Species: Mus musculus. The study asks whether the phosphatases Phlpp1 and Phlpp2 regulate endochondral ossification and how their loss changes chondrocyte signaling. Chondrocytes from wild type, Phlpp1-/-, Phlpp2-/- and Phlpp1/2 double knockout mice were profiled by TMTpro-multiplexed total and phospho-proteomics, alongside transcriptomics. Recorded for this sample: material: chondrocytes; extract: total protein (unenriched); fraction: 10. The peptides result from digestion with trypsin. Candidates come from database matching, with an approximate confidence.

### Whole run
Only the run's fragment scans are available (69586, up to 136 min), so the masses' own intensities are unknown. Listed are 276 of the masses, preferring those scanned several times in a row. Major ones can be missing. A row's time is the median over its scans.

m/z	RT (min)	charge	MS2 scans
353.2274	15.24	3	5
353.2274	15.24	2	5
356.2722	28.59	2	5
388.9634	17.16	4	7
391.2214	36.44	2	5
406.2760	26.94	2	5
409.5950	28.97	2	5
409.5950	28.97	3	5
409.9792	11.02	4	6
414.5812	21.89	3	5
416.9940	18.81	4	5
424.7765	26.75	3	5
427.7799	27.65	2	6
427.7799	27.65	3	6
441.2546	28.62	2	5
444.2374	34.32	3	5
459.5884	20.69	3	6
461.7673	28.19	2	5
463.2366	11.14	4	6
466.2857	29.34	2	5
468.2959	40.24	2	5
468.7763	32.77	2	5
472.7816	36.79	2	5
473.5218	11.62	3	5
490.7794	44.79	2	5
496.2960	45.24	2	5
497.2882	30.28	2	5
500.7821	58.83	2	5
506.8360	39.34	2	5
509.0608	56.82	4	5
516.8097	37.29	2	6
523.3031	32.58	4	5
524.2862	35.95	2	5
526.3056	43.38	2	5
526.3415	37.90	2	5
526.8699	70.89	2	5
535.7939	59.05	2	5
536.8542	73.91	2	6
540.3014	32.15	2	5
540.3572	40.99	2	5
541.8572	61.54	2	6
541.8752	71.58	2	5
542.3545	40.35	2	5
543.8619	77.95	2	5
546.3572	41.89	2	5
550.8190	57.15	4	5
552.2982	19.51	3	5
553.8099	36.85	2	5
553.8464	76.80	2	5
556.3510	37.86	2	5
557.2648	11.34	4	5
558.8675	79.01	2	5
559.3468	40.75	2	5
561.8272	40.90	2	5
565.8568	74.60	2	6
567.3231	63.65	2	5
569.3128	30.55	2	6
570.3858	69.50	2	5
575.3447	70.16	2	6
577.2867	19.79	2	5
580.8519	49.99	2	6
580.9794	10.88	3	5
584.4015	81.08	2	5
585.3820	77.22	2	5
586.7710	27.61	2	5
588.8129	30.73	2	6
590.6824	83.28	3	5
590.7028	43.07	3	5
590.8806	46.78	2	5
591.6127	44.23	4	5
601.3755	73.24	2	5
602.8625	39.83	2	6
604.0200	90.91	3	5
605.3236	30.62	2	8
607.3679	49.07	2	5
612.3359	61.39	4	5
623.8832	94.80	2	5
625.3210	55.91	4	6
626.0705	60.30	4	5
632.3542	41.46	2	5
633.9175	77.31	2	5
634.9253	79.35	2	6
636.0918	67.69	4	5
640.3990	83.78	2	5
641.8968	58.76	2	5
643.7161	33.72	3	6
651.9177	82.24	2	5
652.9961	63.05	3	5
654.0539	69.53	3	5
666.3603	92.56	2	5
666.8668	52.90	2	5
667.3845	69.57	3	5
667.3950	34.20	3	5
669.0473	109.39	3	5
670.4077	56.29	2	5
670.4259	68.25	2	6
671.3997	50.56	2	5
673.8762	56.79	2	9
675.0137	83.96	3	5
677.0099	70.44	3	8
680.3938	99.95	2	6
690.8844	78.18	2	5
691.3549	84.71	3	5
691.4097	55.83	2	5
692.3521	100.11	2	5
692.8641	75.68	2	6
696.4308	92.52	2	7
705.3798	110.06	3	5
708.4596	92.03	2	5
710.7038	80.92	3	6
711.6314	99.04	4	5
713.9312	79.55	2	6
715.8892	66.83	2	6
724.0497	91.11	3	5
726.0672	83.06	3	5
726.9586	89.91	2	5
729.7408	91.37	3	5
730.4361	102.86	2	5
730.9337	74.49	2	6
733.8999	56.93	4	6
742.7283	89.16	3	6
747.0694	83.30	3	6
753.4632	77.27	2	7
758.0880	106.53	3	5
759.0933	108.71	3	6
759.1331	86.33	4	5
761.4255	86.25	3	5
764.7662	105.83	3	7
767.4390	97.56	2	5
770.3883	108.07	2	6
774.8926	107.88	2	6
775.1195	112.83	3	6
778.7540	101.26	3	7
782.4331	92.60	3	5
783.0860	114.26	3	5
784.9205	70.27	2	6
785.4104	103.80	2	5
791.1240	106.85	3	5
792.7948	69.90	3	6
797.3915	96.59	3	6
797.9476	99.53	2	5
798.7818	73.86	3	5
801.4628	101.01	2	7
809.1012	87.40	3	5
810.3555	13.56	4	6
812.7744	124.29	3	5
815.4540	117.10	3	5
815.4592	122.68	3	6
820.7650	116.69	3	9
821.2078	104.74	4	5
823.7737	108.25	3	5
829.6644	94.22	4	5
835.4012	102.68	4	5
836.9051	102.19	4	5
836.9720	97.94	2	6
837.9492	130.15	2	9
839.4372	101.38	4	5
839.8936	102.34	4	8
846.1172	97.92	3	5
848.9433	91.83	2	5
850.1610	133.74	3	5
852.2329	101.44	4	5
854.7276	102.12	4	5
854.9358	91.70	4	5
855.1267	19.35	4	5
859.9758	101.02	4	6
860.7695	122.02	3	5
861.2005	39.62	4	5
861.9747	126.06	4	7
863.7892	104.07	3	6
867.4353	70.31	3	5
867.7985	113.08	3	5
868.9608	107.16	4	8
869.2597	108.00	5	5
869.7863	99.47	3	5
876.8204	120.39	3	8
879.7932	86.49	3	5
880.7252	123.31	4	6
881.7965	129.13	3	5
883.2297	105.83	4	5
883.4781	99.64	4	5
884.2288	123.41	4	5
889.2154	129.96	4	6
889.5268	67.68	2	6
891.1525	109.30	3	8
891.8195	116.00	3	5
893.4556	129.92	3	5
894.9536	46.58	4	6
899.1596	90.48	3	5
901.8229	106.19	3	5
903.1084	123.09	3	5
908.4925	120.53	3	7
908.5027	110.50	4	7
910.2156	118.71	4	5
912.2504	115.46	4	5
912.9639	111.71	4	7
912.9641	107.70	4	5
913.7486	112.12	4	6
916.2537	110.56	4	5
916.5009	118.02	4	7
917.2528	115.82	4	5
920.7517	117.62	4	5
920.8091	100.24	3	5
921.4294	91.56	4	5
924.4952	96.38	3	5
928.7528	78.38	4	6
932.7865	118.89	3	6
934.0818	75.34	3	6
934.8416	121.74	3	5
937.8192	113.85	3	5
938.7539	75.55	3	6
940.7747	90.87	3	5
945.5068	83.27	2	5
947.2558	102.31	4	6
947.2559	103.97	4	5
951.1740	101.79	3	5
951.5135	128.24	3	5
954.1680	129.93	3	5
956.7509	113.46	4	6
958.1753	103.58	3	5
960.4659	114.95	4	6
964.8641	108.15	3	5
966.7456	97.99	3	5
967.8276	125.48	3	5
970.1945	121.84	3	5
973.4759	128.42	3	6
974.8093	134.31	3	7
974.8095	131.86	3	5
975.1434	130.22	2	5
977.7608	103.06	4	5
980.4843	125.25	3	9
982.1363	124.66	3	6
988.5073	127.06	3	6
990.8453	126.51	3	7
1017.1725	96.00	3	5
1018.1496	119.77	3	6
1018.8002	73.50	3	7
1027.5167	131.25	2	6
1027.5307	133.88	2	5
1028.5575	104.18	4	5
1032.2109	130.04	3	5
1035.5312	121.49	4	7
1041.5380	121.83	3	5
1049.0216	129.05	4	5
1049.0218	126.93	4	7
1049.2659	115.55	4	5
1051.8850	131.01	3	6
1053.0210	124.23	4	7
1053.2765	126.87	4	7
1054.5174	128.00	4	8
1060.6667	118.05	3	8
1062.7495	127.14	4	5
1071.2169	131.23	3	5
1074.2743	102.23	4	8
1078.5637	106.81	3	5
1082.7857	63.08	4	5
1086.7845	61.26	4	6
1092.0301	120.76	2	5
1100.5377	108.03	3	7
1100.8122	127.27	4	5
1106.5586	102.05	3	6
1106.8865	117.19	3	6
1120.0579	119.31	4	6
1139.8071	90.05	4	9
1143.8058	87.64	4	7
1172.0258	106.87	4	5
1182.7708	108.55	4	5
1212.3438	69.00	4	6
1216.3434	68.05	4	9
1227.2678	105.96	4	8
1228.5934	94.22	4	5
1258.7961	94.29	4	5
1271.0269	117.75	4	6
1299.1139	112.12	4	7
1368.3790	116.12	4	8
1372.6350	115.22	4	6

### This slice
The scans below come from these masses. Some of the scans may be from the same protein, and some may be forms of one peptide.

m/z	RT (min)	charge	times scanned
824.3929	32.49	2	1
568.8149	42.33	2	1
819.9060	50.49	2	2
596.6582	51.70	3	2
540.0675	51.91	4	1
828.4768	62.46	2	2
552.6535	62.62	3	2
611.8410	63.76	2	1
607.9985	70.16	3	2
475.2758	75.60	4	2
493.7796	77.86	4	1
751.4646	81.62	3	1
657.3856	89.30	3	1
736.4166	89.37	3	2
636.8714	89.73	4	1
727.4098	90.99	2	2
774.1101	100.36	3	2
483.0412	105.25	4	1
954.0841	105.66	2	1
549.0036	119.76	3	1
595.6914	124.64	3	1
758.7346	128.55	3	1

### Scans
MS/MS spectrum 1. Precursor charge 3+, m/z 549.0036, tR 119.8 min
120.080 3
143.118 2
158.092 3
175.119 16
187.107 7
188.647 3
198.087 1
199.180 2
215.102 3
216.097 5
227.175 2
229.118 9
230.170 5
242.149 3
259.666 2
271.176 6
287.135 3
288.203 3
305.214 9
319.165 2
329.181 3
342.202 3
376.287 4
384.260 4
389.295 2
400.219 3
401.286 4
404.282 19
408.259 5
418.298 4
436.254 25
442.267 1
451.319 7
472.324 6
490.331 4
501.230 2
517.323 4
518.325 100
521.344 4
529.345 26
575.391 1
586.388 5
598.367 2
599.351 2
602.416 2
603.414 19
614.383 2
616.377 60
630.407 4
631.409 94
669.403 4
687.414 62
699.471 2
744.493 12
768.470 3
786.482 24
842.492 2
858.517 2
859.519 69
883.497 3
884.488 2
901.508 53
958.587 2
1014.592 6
Best hit: (tmtpro)-VNILDVASGALLR - near certain
Protein: Transducin beta-like protein 3 (Tbl3, Q8C4J7)
Fragment assignments: 158.09 y1-NH3 | 175.12 y1 | 187.11 int. DV-CO | 198.09 int. ASG-H2O | 199.18 int. IL-CO | 215.10 int. DV | 216.10 int. ASG | 227.18 int. IL | 229.12 int. LD | 242.15 int. GAL | 271.18 y2-NH3 | 287.14 int. ASGA | 288.20 y2 | 305.21 tag ion | 329.18 int. SGAL | 342.20 int. ILD | 376.29 a1 | 384.26 y3-NH3 | 401.29 y3 | 404.28 b1 | 472.32 y4 | 490.33 a2 | 518.33 b2 | 529.35 y5 | 598.37 y6-H2O | 599.35 y6-NH3 | 603.41 a3 | 614.38 b3-NH3 | 616.38 y6 | 631.41 b3 | 669.40 y7-H2O | 687.41 y7 | 744.49 b4 | 768.47 y8-H2O | 786.48 y8 | 842.49 b5-NH3 | 859.52 b5 | 883.50 y9-H2O | 884.49 y9-NH3 | 901.51 y9 | 958.59 b6 | 1014.59 y10

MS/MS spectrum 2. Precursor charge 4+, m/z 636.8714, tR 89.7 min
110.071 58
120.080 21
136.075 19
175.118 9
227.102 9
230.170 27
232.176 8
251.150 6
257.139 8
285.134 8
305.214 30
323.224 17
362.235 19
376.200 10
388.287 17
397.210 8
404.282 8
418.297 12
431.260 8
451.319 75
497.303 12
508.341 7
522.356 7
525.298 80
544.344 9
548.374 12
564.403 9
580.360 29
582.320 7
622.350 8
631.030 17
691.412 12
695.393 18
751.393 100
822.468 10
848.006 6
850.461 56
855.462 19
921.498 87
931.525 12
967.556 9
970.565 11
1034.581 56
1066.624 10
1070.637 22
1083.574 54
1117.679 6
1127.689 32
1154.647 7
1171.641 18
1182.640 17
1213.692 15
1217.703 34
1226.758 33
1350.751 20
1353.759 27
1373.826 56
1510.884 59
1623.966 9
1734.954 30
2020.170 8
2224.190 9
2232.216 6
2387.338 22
Best hit: (tmtpro)-GYPEVALHFVK(tmtpro)DEK(tmtpro) - near certain
Protein: Coatomer subunit alpha (Copa, Q8CIE6)
Fragment assignments: 110.07 imm(H) | 120.08 imm(F) | 136.08 imm(Y) | 227.10 int. PE | 251.15 int. LH | 257.14 int. HF-CO | 285.13 int. HF | 305.21 tag ion | 362.24 b1 | 397.21 int. PEVA | 451.32 y1 | 497.30 a2 | 525.30 b2 | 580.36 y2 | 622.35 b3 | 695.39 y3 | 751.39 b4 | 822.47 a5 | 848.01 y9²⁺ | 850.46 b5 | 921.50 b6 | 1034.58 b7 | 1127.69 y4 | 1171.64 b8 | 1226.76 y5 | 1373.83 y6 | 1510.88 y7 | 1623.97 y8 | 2020.17 y12

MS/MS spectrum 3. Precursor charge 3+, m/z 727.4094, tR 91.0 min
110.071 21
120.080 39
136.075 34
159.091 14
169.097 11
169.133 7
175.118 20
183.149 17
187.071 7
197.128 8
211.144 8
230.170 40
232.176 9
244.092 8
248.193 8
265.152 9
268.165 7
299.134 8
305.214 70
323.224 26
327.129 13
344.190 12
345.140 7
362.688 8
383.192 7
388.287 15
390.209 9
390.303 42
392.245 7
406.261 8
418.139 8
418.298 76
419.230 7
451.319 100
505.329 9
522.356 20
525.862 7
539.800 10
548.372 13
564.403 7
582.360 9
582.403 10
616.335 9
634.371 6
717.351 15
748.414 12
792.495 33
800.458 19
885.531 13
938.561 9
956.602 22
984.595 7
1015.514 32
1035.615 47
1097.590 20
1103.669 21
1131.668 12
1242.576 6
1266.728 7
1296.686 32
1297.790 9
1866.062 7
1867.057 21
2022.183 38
Best hit: (tmtpro)-SHSALPALPVAIPGSAETR at M+2 - toss-up; else (tmtpro)-LSEK(tmtpro)PPYSRYSSR at M+2 - long shot
More than one peptide fits the precursor and some of the fragments.
Protein: USP6 N-terminal-like protein (Usp6nl, Q80XC3), if the peptide is right
Fragment assignments, taking the likeliest candidate: 110.07 imm(H) | 175.12 y1 | 305.21 tag ion | 344.19 b4²⁺ | 392.25 b1 | 616.34 b3 | 717.35 y7 | 800.46 b5 | 1097.59 y11

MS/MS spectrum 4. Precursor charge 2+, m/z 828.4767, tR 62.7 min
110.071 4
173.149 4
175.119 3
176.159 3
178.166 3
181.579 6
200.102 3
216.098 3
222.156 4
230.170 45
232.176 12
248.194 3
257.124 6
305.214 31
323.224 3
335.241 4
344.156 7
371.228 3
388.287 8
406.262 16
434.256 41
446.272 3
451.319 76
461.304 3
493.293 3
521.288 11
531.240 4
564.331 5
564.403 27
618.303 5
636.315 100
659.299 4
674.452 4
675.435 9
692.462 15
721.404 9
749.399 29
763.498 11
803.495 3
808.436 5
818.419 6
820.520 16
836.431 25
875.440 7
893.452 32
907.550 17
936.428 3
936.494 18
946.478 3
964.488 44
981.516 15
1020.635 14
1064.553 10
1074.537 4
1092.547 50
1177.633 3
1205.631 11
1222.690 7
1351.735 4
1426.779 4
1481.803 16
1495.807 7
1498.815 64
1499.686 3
Best hit: (tmtpro)-ESDLSGAQIK(tmtpro) - near certain
Protein: Lamin-B1 (Lmnb1, P14733)
Fragment assignments: 200.10 int. AQ | 216.10 int. SGA | 257.12 int. GAQ | 305.21 tag ion | 344.16 int. SGAQ | 406.26 a1 | 434.26 b1 | 451.32 y1 | 493.29 a2 | 521.29 b2 | 564.40 y2 | 618.30 b3-H2O | 636.32 b3 | 674.45 y3-H2O | 675.44 y3-NH3 | 692.46 y3 | 721.40 a4 | 749.40 b4 | 763.50 y4 | 803.50 y5-NH3 | 808.44 a5 | 818.42 b5-H2O | 820.52 y5 | 836.43 b5 | 875.44 b6-H2O | 893.45 b6 | 907.55 y6 | 936.49 a7 | 946.48 b7-H2O | 964.49 b7 | 1020.64 y7 | 1064.55 a8 | 1074.54 b8-H2O | 1092.55 b8 | 1177.63 a9 | 1205.63 b9 | 1222.69 y9

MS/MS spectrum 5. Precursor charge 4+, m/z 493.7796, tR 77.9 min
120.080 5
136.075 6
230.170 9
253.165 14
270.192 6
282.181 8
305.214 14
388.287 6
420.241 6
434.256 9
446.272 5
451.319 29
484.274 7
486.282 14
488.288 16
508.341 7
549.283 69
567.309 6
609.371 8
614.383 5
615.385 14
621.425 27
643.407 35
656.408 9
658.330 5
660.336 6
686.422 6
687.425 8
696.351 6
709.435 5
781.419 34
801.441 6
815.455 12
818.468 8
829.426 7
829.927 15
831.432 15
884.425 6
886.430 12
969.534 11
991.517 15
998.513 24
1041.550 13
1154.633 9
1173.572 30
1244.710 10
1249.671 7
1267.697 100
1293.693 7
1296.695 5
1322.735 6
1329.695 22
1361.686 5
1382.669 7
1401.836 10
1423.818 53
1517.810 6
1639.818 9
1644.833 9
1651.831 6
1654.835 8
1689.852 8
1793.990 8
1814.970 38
Best hit: (tmtpro)-EDLRLPEGDLGK(tmtpro) with a sodium ion in place of a proton (+21.982 Da) (unlocalised) - very likely
Protein: Eukaryotic translation initiation factor 5A-1 (Eif5a, P63242)
Fragment assignments: 305.21 tag ion | 434.26 b1 | 451.32 y1 | 508.34 y2 | 549.28 b2 | 621.43 y3 | 801.44 b4-NH3 | 815.46 y5 | 818.47 b4 | 1041.55 y7 | 1154.63 y8 | 1423.82 y10

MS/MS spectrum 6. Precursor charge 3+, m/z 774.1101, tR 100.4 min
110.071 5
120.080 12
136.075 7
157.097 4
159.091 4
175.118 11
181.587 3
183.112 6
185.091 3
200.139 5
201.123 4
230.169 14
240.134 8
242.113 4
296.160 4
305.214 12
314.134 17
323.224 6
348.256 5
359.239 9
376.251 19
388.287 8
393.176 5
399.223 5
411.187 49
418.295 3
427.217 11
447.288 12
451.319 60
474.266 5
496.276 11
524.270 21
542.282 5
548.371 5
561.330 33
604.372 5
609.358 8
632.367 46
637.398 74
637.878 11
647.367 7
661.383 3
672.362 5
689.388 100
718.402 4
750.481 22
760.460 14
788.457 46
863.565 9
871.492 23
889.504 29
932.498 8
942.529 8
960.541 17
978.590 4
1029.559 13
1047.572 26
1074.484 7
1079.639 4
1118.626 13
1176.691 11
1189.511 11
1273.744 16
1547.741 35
Best hit: (tmtpro)-AANAGVTASPPTDLIWK(tmtpro) - near certain
Protein: Lamin-B1 (Lmnb1, P14733)
Fragment assignments: 157.10 int. GV | 159.09 imm(W) | 183.11 int. VT-H2O | 185.09 int. SP | 201.12 int. VT | 296.16 int. PPT | 305.21 tag ion | 314.13 int. PTD | 348.26 a1 | 376.25 b1 | 411.19 int. PPTD | 427.22 int. PTDL | 447.29 b2 | 451.32 y1 | 524.27 int. PPTDL | 561.33 b3 | 604.37 a4 | 632.37 b4 | 637.40 y2 | 672.36 b5-NH3 | 689.39 b5 | 750.48 y3 | 760.46 a6 | 788.46 b6 | 863.57 y4 | 871.49 b7-H2O | 889.50 b7 | 942.53 b8-H2O | 960.54 b8 | 978.59 y5 | 1029.56 b9-H2O | 1047.57 b9 | 1079.64 y6 | 1176.69 y7 | 1273.74 y8

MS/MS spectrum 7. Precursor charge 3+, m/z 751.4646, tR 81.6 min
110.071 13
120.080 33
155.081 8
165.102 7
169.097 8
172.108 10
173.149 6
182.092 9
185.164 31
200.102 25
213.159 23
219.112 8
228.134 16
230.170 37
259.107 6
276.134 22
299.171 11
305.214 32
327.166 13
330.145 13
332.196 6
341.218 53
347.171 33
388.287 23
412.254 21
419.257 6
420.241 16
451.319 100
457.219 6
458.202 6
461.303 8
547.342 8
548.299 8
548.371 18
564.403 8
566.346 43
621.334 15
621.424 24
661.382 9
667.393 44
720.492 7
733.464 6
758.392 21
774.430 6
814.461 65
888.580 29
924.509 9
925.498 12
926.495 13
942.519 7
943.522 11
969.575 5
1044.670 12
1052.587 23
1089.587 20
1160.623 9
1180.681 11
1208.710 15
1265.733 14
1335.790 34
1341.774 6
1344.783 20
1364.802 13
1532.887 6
Best hit: (tmtpro)-DAGLK(tmtpro)N(deam)GVPAVGLK(tmtpro) - near certain
Protein: Coatomer subunit alpha (Copa, Q8CIE6)
Fragment assignments: 228.13 int. AVG | 305.21 tag ion | 341.22 int. AVGL | 420.24 b1 | 451.32 y1 | 547.34 b5²⁺ | 548.30 b3 | 564.40 y2 | 621.42 y3 | 661.38 b4 | 720.49 y4 | 888.58 y6 | 1044.67 y8 | 1208.71 b6 | 1265.73 b7 | 1364.80 b8 | 1532.89 b10

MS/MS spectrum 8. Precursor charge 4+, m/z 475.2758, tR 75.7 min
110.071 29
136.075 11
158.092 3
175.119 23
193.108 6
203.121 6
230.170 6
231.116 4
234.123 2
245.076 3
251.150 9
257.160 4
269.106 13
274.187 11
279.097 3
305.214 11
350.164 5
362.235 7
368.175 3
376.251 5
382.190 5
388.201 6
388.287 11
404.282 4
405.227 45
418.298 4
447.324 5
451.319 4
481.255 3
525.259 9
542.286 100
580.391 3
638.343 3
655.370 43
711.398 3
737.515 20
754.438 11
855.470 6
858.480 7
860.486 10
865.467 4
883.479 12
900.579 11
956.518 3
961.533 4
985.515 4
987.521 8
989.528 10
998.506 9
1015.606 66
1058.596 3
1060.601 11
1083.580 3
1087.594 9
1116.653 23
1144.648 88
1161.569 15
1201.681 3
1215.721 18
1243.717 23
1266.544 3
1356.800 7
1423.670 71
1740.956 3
Best hit: (tmtpro)-K(tmtpro)YDEVLHMVR - near certain
Protein: Coatomer subunit alpha (Copa, Q8CIE6)
Fragment assignments: 110.07 imm(H) | 136.08 imm(Y) | 158.09 y1-NH3 | 175.12 y1 | 203.12 int. MV-CO | 231.12 int. MV | 245.08 int. DE | 251.15 int. LH | 257.16 y2-NH3 | 269.11 int. HM | 274.19 y2 | 279.10 int. YD | 305.21 tag ion | 368.18 int. HMV | 382.19 int. LHM | 388.20 y3-NH3 | 405.23 y3 | 481.26 int. VLHM | 525.26 y4-NH3 | 542.29 y4 | 638.34 y5-NH3 | 655.37 y5 | 737.52 b1 | 754.44 y6 | 865.47 y7-H2O | 883.48 y7 | 900.58 b2 | 998.51 y8 | 1015.61 b3 | 1116.65 a4 | 1144.65 b4 | 1161.57 y9 | 1215.72 a5 | 1243.72 b5 | 1356.80 b6

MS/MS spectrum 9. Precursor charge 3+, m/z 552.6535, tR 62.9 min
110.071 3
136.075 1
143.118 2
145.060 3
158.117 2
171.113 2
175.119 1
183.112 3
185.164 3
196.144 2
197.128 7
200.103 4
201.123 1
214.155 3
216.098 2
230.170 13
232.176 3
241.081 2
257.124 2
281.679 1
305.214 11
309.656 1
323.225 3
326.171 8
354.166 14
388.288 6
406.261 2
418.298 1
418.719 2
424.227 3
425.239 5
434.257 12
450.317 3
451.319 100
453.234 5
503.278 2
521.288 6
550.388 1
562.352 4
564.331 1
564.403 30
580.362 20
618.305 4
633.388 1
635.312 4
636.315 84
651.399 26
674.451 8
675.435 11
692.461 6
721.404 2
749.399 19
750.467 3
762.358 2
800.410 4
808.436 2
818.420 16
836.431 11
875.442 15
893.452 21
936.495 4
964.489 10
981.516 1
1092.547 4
Same neutral mass as scan 4, at another charge and at about the same time. Recurring here: scan 4's b4, b5, b6, b7, b8, y1, y2 and y3.
Best hit: (tmtpro)-ESDLSGAQIK(tmtpro) - near certain
Protein: Lamin-B1 (Lmnb1, P14733)
Fragment assignments: 145.06 int. SG | 183.11 int. LS-H2O | 200.10 int. AQ | 201.12 int. LS | 216.10 int. SGA | 257.12 int. GAQ | 305.21 tag ion | 406.26 a1 | 434.26 b1 | 451.32 y1 | 503.28 b2-H2O | 521.29 b2 | 564.40 y2 | 618.31 b3-H2O | 636.32 b3 | 674.45 y3-H2O | 675.44 y3-NH3 | 692.46 y3 | 721.40 a4 | 749.40 b4 | 808.44 a5 | 818.42 b5-H2O | 836.43 b5 | 875.44 b6-H2O | 893.45 b6 | 936.50 a7 | 964.49 b7 | 1092.55 b8

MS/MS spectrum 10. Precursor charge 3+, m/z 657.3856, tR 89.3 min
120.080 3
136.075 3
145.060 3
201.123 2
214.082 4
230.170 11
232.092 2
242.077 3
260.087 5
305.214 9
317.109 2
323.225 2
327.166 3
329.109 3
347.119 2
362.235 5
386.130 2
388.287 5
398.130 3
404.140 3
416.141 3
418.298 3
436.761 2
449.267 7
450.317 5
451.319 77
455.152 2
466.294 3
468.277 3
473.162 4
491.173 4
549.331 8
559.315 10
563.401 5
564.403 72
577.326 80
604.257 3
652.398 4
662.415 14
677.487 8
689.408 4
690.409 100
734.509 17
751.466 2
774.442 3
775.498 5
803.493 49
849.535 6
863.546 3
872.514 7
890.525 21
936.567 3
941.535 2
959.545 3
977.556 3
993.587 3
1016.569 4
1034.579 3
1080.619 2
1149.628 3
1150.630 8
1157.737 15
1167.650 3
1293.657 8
Best hit: (tmtpro)-GSQLLSSGSDGLLK(tmtpro) - near certain
Protein: Transducin beta-like protein 3 (Tbl3, Q8C4J7)
Fragment assignments: 145.06 int. SG | 201.12 int. LS | 214.08 int. SSG-H2O | 232.09 int. SSG | 242.08 int. GSD-H2O | 260.09 int. GSD | 305.21 tag ion | 317.11 int. GSDG | 347.12 int. SGSD | 362.24 b1 | 449.27 b2 | 451.32 y1 | 549.33 a3 | 559.32 b3-H2O | 564.40 y2 | 577.33 b3 | 662.42 a4 | 677.49 y3 | 690.41 b4 | 734.51 y4 | 775.50 a5 | 803.49 b5 | 849.54 y5 | 872.51 b6-H2O | 890.53 b6 | 936.57 y6 | 959.55 b7-H2O | 977.56 b7 | 993.59 y7 | 1016.57 b8-H2O | 1034.58 b8 | 1080.62 y8 | 1150.63 y9-NH3 | 1167.65 y9 | 1293.66 b11

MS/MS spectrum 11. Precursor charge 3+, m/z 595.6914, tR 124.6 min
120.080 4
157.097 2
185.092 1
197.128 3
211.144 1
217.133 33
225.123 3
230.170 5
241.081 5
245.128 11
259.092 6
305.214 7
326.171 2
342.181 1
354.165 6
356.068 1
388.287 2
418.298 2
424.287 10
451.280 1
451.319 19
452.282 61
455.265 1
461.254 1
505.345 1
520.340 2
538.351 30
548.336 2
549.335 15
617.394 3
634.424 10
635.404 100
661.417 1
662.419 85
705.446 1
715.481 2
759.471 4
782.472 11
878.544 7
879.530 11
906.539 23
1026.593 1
Best hit: (tmtpro)-FPLPFPFPSK(tmtpro) - near certain
Protein: Integrator complex subunit 14 (Ints14, Q8R3P6)
Fragment assignments: 120.08 imm(F) | 157.10 int. PS-CO | 185.09 int. PS | 211.14 int. PL | 217.13 int. PF-CO | 245.13 int. PF | 305.21 tag ion | 342.18 int. PFP | 424.29 a1 | 451.32 y1 | 452.28 b1 | 455.27 int. PLPF | 520.34 y2-H2O | 538.35 y2 | 549.34 b2 | 617.39 y3-H2O | 634.42 a3 | 635.40 y3 | 662.42 b3 | 759.47 b4 | 782.47 y4 | 878.54 a5 | 879.53 y5 | 906.54 b5 | 1026.59 y6

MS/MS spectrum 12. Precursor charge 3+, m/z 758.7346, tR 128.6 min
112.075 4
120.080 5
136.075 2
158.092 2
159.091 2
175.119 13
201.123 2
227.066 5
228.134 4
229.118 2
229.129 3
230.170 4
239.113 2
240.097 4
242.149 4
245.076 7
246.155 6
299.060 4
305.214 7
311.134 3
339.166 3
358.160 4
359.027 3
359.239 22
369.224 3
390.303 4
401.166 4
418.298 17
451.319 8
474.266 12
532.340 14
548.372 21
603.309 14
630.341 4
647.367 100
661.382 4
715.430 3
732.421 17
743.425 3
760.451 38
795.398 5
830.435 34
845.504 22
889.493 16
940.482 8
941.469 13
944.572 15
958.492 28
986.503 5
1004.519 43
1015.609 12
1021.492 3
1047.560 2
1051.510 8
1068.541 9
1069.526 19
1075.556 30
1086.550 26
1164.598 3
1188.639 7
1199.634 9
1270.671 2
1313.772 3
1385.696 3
Best hit: (tmtpro)-LQDATGGQLGTSM(ox)ENK(tmtpro) - likely
Protein: FERM and PDZ domain-containing protein 2 (Frmpd2, A0A140LI67), if the peptide is right
Fragment assignments: 305.21 tag ion | 390.30 a1 | 418.30 b1 | 451.32 y1 | 661.38 b3 | 732.42 b4 | 1068.54 y7-H2O | 1069.53 y7-NH3 | 1075.56 b8 | 1086.55 y7 | 1188.64 b9 | 1199.63 y8

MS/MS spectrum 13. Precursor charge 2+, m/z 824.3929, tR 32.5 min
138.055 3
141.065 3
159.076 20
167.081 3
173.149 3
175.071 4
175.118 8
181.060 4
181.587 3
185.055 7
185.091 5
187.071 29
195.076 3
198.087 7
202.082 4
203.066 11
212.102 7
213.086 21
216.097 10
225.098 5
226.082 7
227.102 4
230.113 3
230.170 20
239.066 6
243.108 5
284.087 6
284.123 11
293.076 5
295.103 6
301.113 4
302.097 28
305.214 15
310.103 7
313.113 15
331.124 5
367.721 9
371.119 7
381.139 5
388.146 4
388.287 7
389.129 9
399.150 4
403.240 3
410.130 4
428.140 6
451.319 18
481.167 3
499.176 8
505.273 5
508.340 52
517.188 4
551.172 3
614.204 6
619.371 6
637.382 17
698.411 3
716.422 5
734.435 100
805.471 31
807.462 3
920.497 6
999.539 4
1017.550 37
Best hit: DADSQNPDAPEGK(tmtpro) - near certain
Protein: Coatomer subunit alpha (Copa, Q8CIE6)
Fragment assignments: 159.08 a2 | 175.07 int. DS-CO | 185.06 int. DS-H2O | 185.09 int. PD-CO | 187.07 b2 | 198.09 int. SQ-H2O | 203.07 int. DS | 212.10 int. NP | 213.09 int. PD | 216.10 int. SQ | 227.10 int. PE | 243.11 int. QN | 284.09 b3-H2O | 284.12 int. PDA | 302.10 b3 | 305.21 tag ion | 313.11 int. DSQ-H2O | 331.12 int. DSQ | 371.12 b4-H2O | 389.13 b4 | 451.32 y1 | 499.18 b5-H2O | 508.34 y2 | 517.19 b5 | 614.20 b6-NH3 | 619.37 y3-H2O | 637.38 y3 | 716.42 y4-H2O | 734.44 y4 | 805.47 y5 | 920.50 y6 | 999.54 y7-H2O | 1017.55 y7

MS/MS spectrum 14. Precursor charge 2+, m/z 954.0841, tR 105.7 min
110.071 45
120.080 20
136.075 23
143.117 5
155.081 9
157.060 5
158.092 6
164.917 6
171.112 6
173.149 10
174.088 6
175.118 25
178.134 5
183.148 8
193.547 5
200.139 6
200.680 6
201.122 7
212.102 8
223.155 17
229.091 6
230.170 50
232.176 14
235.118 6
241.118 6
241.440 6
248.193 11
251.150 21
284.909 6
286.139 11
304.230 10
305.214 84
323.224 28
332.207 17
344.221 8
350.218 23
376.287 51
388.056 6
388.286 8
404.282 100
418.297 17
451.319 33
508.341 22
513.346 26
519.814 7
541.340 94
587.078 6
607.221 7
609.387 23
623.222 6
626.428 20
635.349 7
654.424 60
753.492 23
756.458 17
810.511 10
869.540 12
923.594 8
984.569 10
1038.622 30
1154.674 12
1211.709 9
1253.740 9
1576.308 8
Best hit: (tmtpro)-VHLVGIDIFTGK(tmtpro) - near certain
Protein: Eukaryotic translation initiation factor 5A-1 (Eif5a, P63242) (or a close relative)
Fragment assignments: 110.07 imm(H) | 120.08 imm(F) | 143.12 int. GI-CO | 171.11 int. GI | 223.16 int. HL-CO | 251.15 int. HL | 286.14 int. GID | 305.21 tag ion | 350.22 int. HLV | 376.29 a1 | 404.28 b1 | 451.32 y1 | 508.34 y2 | 513.35 a2 | 519.81 b7²⁺ | 541.34 b2 | 609.39 y3 | 626.43 a3 | 654.42 b3 | 753.49 b4 | 756.46 y4 | 810.51 b5 | 869.54 y5 | 923.59 b6 | 984.57 y6 | 1038.62 b7 | 1154.67 y8 | 1253.74 y9

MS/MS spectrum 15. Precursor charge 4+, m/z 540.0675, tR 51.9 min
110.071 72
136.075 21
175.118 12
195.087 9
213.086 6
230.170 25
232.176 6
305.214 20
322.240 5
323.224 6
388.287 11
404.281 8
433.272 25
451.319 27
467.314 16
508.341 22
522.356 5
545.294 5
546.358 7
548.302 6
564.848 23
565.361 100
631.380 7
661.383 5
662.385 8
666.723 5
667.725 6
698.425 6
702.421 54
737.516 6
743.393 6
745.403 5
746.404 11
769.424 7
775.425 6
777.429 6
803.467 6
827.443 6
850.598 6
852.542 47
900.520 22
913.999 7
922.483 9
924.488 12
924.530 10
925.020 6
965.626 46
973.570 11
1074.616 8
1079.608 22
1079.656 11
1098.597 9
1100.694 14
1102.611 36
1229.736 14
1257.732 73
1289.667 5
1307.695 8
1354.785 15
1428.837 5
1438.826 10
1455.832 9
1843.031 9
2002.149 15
Best hit: (tmtpro)-K(tmtpro)DLYEPTHGGK(tmtpro) - near certain
Protein: Bifunctional 3'-phosphoadenosine 5'-phosphosulfate synthase 2 (Papss2, O88428)
Fragment assignments: 110.07 imm(H) | 136.08 imm(Y) | 195.09 int. HG | 305.21 tag ion | 451.32 y1 | 508.34 y2 | 564.85 b4²⁺ | 565.36 y3 | 702.42 y4 | 737.52 b1 | 803.47 y5 | 852.54 b2 | 900.52 y6 | 965.63 b3 | 1229.74 a5 | 1257.73 b5 | 1354.79 b6 | 1455.83 b7

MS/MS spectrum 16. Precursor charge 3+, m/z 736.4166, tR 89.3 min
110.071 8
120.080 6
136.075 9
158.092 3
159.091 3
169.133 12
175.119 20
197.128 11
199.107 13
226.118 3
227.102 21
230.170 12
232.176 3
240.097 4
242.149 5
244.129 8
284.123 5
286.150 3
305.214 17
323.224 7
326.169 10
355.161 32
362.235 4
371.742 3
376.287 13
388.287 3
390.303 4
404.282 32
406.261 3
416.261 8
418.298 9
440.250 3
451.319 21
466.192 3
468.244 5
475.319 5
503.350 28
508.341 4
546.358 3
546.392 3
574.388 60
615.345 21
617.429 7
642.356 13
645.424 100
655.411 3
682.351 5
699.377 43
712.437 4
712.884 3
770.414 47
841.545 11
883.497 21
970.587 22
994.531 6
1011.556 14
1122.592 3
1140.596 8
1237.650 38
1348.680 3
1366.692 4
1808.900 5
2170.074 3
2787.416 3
Best hit: (tmtpro)-VVAAPVEPEQLAGPELQR - near certain
Protein: Peptide deformylase, mitochondrial (Pdf, S4R2K0)
Fragment assignments: 158.09 y1-NH3 | 169.13 int. PV-CO | 175.12 y1 | 197.13 int. PV | 199.11 int. EP-CO | 226.12 int. AGP | 227.10 int. EP | 242.15 int. QL | 284.12 int. GPE | 286.15 y2-NH3 | 305.21 tag ion | 326.17 int. PVE | 355.16 int. PEQ | 376.29 a1 | 404.28 b1 | 416.26 y3 | 468.24 int. PEQL | 503.35 b2 | 546.39 a3 | 574.39 b3 | 617.43 a4 | 642.36 y5 | 645.42 b4 | 682.35 y6-NH3 | 699.38 y6 | 770.41 y7 | 841.55 b6 | 883.50 y8 | 970.59 b7 | 994.53 y9-NH3 | 1011.56 y9 | 1122.59 y10-H2O | 1140.60 y10 | 1237.65 y11 | 1348.68 y12-H2O | 1366.69 y12

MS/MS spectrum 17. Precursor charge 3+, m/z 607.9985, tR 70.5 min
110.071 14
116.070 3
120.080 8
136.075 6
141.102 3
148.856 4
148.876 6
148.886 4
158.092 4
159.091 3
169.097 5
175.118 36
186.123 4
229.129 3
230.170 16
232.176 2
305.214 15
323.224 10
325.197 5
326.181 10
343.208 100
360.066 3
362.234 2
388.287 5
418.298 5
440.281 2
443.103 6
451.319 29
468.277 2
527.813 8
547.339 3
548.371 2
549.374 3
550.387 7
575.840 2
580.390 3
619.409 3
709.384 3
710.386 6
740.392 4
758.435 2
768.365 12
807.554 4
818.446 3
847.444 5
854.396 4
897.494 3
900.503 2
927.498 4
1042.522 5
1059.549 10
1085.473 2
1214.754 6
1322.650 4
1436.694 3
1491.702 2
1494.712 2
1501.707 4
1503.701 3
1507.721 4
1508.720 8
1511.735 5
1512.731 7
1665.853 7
Best hit: (tmtpro)-K(tmtpro)AMDFYDPAR - very likely
Protein: Bifunctional 3'-phosphoadenosine 5'-phosphosulfate synthase 2 (Papss2, O88428)
Fragment assignments: 120.08 imm(F) | 136.08 imm(Y) | 141.10 int. PA-CO | 158.09 y1-NH3 | 169.10 int. PA | 175.12 y1 | 229.13 y2-NH3 | 305.21 tag ion | 325.20 y3-H2O | 326.18 y3-NH3 | 343.21 y3 | 527.81 b4²⁺ | 740.39 b7²⁺ | 768.37 y6 | 1085.47 y9

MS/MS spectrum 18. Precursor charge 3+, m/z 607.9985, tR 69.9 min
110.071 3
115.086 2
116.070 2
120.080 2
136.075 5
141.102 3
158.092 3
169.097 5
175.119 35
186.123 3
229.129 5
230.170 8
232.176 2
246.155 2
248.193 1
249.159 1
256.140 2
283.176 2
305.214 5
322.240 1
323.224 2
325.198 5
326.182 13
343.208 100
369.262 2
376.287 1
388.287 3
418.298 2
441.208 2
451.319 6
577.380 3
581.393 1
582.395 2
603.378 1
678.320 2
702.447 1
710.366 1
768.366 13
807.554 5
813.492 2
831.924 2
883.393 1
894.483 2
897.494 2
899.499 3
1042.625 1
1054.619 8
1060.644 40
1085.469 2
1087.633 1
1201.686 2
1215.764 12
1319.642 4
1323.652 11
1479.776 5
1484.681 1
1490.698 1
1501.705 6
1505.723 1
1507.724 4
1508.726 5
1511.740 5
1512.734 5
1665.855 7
Same precursor as scan 17. Recurring here: scan 17's y1, y3, y6 and y9.
Best hit: (tmtpro)-K(tmtpro)AMDFYDPAR - near certain
Protein: Bifunctional 3'-phosphoadenosine 5'-phosphosulfate synthase 2 (Papss2, O88428)
Fragment assignments: 120.08 imm(F) | 136.08 imm(Y) | 141.10 int. PA-CO | 158.09 y1-NH3 | 169.10 int. PA | 175.12 y1 | 229.13 y2-NH3 | 246.16 y2 | 305.21 tag ion | 325.20 y3-H2O | 326.18 y3-NH3 | 343.21 y3 | 369.26 b1²⁺ | 441.21 y4-NH3 | 768.37 y6 | 883.39 y7 | 1054.62 b4 | 1085.47 y9 | 1201.69 b5 | 1479.78 b7

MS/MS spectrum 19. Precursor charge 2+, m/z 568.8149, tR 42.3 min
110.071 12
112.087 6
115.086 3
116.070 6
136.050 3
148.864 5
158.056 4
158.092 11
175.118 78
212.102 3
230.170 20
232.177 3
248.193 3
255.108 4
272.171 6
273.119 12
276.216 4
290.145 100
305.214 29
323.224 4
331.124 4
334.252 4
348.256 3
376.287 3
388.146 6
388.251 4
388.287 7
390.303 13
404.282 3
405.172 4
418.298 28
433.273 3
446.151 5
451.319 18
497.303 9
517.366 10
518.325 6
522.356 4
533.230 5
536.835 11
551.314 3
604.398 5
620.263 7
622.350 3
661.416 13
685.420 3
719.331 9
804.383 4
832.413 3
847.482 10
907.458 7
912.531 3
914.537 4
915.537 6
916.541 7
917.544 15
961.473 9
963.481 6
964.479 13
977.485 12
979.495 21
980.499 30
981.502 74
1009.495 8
Best hit: (tmtpro)-IVSGADDR - near certain
Protein: Coatomer subunit alpha (Copa, Q8CIE6)
Fragment assignments: 112.09 imm(R-NH3) | 158.09 y1-NH3 | 175.12 y1 | 273.12 y2-NH3 | 290.15 y2 | 305.21 tag ion | 331.12 int. SGAD | 388.15 y3-NH3 | 390.30 a1 | 405.17 y3 | 418.30 b1 | 517.37 b2 | 533.23 y5 | 604.40 b3 | 620.26 y6 | 661.42 b4 | 719.33 y7 | 847.48 b6

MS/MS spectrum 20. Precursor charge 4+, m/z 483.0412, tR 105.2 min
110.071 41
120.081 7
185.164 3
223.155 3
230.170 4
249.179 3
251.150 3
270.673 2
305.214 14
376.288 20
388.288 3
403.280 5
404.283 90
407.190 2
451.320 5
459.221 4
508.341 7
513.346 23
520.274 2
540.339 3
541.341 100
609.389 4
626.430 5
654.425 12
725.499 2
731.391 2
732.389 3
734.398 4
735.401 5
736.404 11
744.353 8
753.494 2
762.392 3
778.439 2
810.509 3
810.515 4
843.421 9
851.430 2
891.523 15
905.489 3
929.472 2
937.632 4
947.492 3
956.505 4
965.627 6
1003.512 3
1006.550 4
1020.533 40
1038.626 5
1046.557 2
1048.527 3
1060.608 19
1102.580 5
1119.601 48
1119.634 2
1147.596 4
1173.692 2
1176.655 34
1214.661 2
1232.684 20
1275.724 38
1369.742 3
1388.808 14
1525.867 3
Against scan 14, this peptide measures about 21.98 Da heavier. Recurring here: scan 14's b1, b2, b3, b4, b5, y1, y2 and y3. Shifted by that mass: that scan's b7 to 1060.61, y6 to 1006.55, y8 to 1176.66, y9 to 1275.72.
Best hit: (tmtpro)-VHLVGIDIFTGK(tmtpro) with a sodium ion in place of a proton (+21.982 Da) (unlocalised) - very likely
Protein: Eukaryotic translation initiation factor 5A-1 (Eif5a, P63242) (or a close relative)
Fragment assignments: 110.07 imm(H) | 120.08 imm(F) | 223.16 int. HL-CO | 251.15 int. HL | 305.21 tag ion | 376.29 a1 | 404.28 b1 | 407.19 int. VGID(na) | 451.32 y1 | 508.34 y2 | 513.35 a2 | 541.34 b2 | 609.39 y3 | 626.43 a3 | 654.43 b3 | 725.50 a4 | 753.49 b4 | 810.52 b5 | 1006.55 y6 | 1060.61 b7 | 1119.63 y7 | 1173.69 b8 | 1176.66 y8 | 1275.72 y9 | 1388.81 y10 | 1525.87 y11

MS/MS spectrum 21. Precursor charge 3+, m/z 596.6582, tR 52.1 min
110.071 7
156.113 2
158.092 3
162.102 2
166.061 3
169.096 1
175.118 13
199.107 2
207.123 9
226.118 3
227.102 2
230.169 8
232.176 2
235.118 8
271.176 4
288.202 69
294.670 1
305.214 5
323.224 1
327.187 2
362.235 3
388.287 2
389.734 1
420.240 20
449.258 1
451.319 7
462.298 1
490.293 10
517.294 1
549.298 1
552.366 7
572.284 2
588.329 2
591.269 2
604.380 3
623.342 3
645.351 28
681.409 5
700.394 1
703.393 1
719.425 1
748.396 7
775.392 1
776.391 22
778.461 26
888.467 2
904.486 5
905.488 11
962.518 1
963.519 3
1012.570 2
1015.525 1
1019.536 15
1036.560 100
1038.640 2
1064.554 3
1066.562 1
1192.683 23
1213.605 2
Best hit: (tmtpro)-DPAGMPHPETK(tmtpro) - near certain
Protein: Bifunctional 3'-phosphoadenosine 5'-phosphosulfate synthase 2 (Papss2, O88428)
Fragment assignments: 110.07 imm(H) | 226.12 int. PAG | 305.21 tag ion | 389.73 y4²⁺ | 420.24 b1 | 449.26 y5-H2O²⁺ | 451.32 y1 | 517.29 b2 | 552.37 y2 | 588.33 b3 | 591.27 int. PAGMPH | 645.35 b4 | 681.41 y3 | 748.40 a5 | 776.39 b5 | 778.46 y4 | 1012.57 y6

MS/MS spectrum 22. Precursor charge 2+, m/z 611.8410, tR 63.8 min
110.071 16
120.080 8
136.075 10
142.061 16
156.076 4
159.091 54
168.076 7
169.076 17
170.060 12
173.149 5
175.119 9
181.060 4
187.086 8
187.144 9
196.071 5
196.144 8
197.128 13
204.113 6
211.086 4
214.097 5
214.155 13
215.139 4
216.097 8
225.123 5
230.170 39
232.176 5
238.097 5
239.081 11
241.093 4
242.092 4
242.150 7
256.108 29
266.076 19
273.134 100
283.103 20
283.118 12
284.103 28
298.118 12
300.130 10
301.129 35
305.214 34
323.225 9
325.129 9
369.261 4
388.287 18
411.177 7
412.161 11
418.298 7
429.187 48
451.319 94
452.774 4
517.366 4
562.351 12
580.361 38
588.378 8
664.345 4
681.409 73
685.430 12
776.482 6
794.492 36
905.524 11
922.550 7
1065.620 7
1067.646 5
Best hit: NWQLTEK(tmtpro) - near certain
Protein: High affinity cationic amino acid transporter 1 (Slc7a1, Q09143)
Fragment assignments: 159.09 imm(W) | 187.14 int. LT-CO | 197.13 int. LT-H2O | 214.16 int. QL-CO | 215.14 int. LT | 242.15 int. QL | 273.13 a2 | 283.12 b2-H2O | 284.10 b2-NH3 | 301.13 b2 | 305.21 tag ion | 411.18 b3-H2O | 412.16 b3-NH3 | 429.19 b3 | 451.32 y1 | 452.77 y5-H2O²⁺ | 562.35 y2-H2O | 580.36 y2 | 681.41 y3 | 776.48 y4-H2O | 794.49 y4 | 905.52 y5-NH3 | 922.55 y5

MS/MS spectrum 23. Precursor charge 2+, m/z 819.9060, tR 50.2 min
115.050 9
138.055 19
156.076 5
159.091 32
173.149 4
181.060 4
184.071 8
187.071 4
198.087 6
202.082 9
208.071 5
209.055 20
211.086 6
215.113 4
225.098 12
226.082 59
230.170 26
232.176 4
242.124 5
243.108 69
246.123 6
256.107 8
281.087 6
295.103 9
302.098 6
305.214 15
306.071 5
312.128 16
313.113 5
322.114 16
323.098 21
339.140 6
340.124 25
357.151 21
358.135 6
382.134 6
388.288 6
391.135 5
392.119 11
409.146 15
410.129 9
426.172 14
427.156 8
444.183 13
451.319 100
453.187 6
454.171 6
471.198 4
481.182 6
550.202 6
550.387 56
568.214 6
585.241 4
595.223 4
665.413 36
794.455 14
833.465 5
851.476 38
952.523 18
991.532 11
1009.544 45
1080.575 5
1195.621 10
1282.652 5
Best hit: NQNSWGTGEDVK(tmtpro) - near certain
Protein: Lamin-B1 (Lmnb1, P14733)
Fragment assignments: 159.09 imm(W) | 184.07 int. NS-H2O | 187.07 int. GE | 202.08 int. NS | 215.11 a2 | 225.10 b2-H2O | 226.08 b2-NH3 | 243.11 b2 | 302.10 int. GED | 305.21 tag ion | 339.14 b3-H2O | 340.12 b3-NH3 | 357.15 b3 | 426.17 b4-H2O | 427.16 b4-NH3 | 444.18 b4 | 451.32 y1 | 550.39 y2 | 665.41 y3 | 794.46 y4 | 833.47 y5-H2O | 851.48 y5 | 952.52 y6 | 991.53 y7-H2O | 1009.54 y7 | 1195.62 y8 | 1282.65 y9

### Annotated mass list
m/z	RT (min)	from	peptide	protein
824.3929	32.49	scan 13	DADSQNPDAPEGK(tmtpro)	Copa
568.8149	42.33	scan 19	(tmtpro)-IVSGADDR	Copa
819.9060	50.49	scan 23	NQNSWGTGEDVK(tmtpro)	Lmnb1
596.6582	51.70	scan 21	(tmtpro)-DPAGMPHPETK(tmtpro)	Papss2
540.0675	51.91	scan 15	(tmtpro)-K(tmtpro)DLYEPTHGGK(tmtpro)	Papss2
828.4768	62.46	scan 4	(tmtpro)-ESDLSGAQIK(tmtpro)	Lmnb1
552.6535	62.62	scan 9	(tmtpro)-ESDLSGAQIK(tmtpro)	Lmnb1
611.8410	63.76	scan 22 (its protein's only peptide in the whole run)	NWQLTEK(tmtpro)	Slc7a1 (rests on one peptide)
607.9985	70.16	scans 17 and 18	(tmtpro)-K(tmtpro)AMDFYDPAR	Papss2
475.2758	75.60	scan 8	(tmtpro)-K(tmtpro)YDEVLHMVR	Copa
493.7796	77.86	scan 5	(tmtpro)-EDLRLPEGDLGK(tmtpro) and a sodium ion in place of a proton (+21.982 Da), position not fixed by the fragments	Eif5a
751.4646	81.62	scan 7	(tmtpro)-DAGLK(tmtpro)N(deam)GVPAVGLK(tmtpro)	Copa
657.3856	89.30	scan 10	(tmtpro)-GSQLLSSGSDGLLK(tmtpro)	Tbl3
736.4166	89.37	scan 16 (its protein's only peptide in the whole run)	(tmtpro)-VVAAPVEPEQLAGPELQR	Pdf (rests on one peptide)
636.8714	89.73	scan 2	(tmtpro)-GYPEVALHFVK(tmtpro)DEK(tmtpro)	Copa
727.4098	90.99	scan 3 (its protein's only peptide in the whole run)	(tmtpro)-SHSALPALPVAIPGSAETR at M+2 (uncertain)	Usp6nl, if the peptide is right (rests on one peptide)
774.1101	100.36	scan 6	(tmtpro)-AANAGVTASPPTDLIWK(tmtpro)	Lmnb1
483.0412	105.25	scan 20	(tmtpro)-VHLVGIDIFTGK(tmtpro) + a sodium ion in place of a proton (+21.982 Da) (site open)	Eif5a (or a close relative)
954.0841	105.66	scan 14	(tmtpro)-VHLVGIDIFTGK(tmtpro)	Eif5a (or a close relative)
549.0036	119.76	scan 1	(tmtpro)-VNILDVASGALLR	Tbl3
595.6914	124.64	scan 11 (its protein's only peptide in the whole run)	(tmtpro)-FPLPFPFPSK(tmtpro)	Ints14 (rests on one peptide)
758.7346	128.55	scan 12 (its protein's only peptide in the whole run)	(tmtpro)-LQDATGGQLGTSM(ox)ENK(tmtpro) (uncertain)	Frmpd2, if the peptide is right (rests on one peptide)

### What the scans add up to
- Scans 1 and 10: 2 peptides of Transducin beta-like protein 3 (Tbl3, Q8C4J7). These scans cover residues 47-59 and 575-588 of its 801 residues.
- Scans 2, 7, 8, 13 and 19: 5 peptides of Coatomer subunit alpha (Copa, Q8CIE6). These scans cover residues 220-227, 399-411, 607-616, 633-646 and 989-1002 of its 1224 residues.
- Scans 4, 6, 9 and 23: 3 peptides of Lamin-B1 (Lmnb1, P14733). These scans cover residues 126-135 and 501-529 of its 588 residues.
- Scans 5, 14 and 20: 2 peptides of Eukaryotic translation initiation factor 5A-1 (Eif5a, P63242). These scans cover residues 56-67 and 110-121 of its 154 residues. 1 of the peptides could also come from a close relative.
- Scans 15, 17, 18 and 21: 3 peptides of Bifunctional 3'-phosphoadenosine 5'-phosphosulfate synthase 2 (Papss2, O88428). These scans cover residues 519-540 and 566-575 of its 621 residues.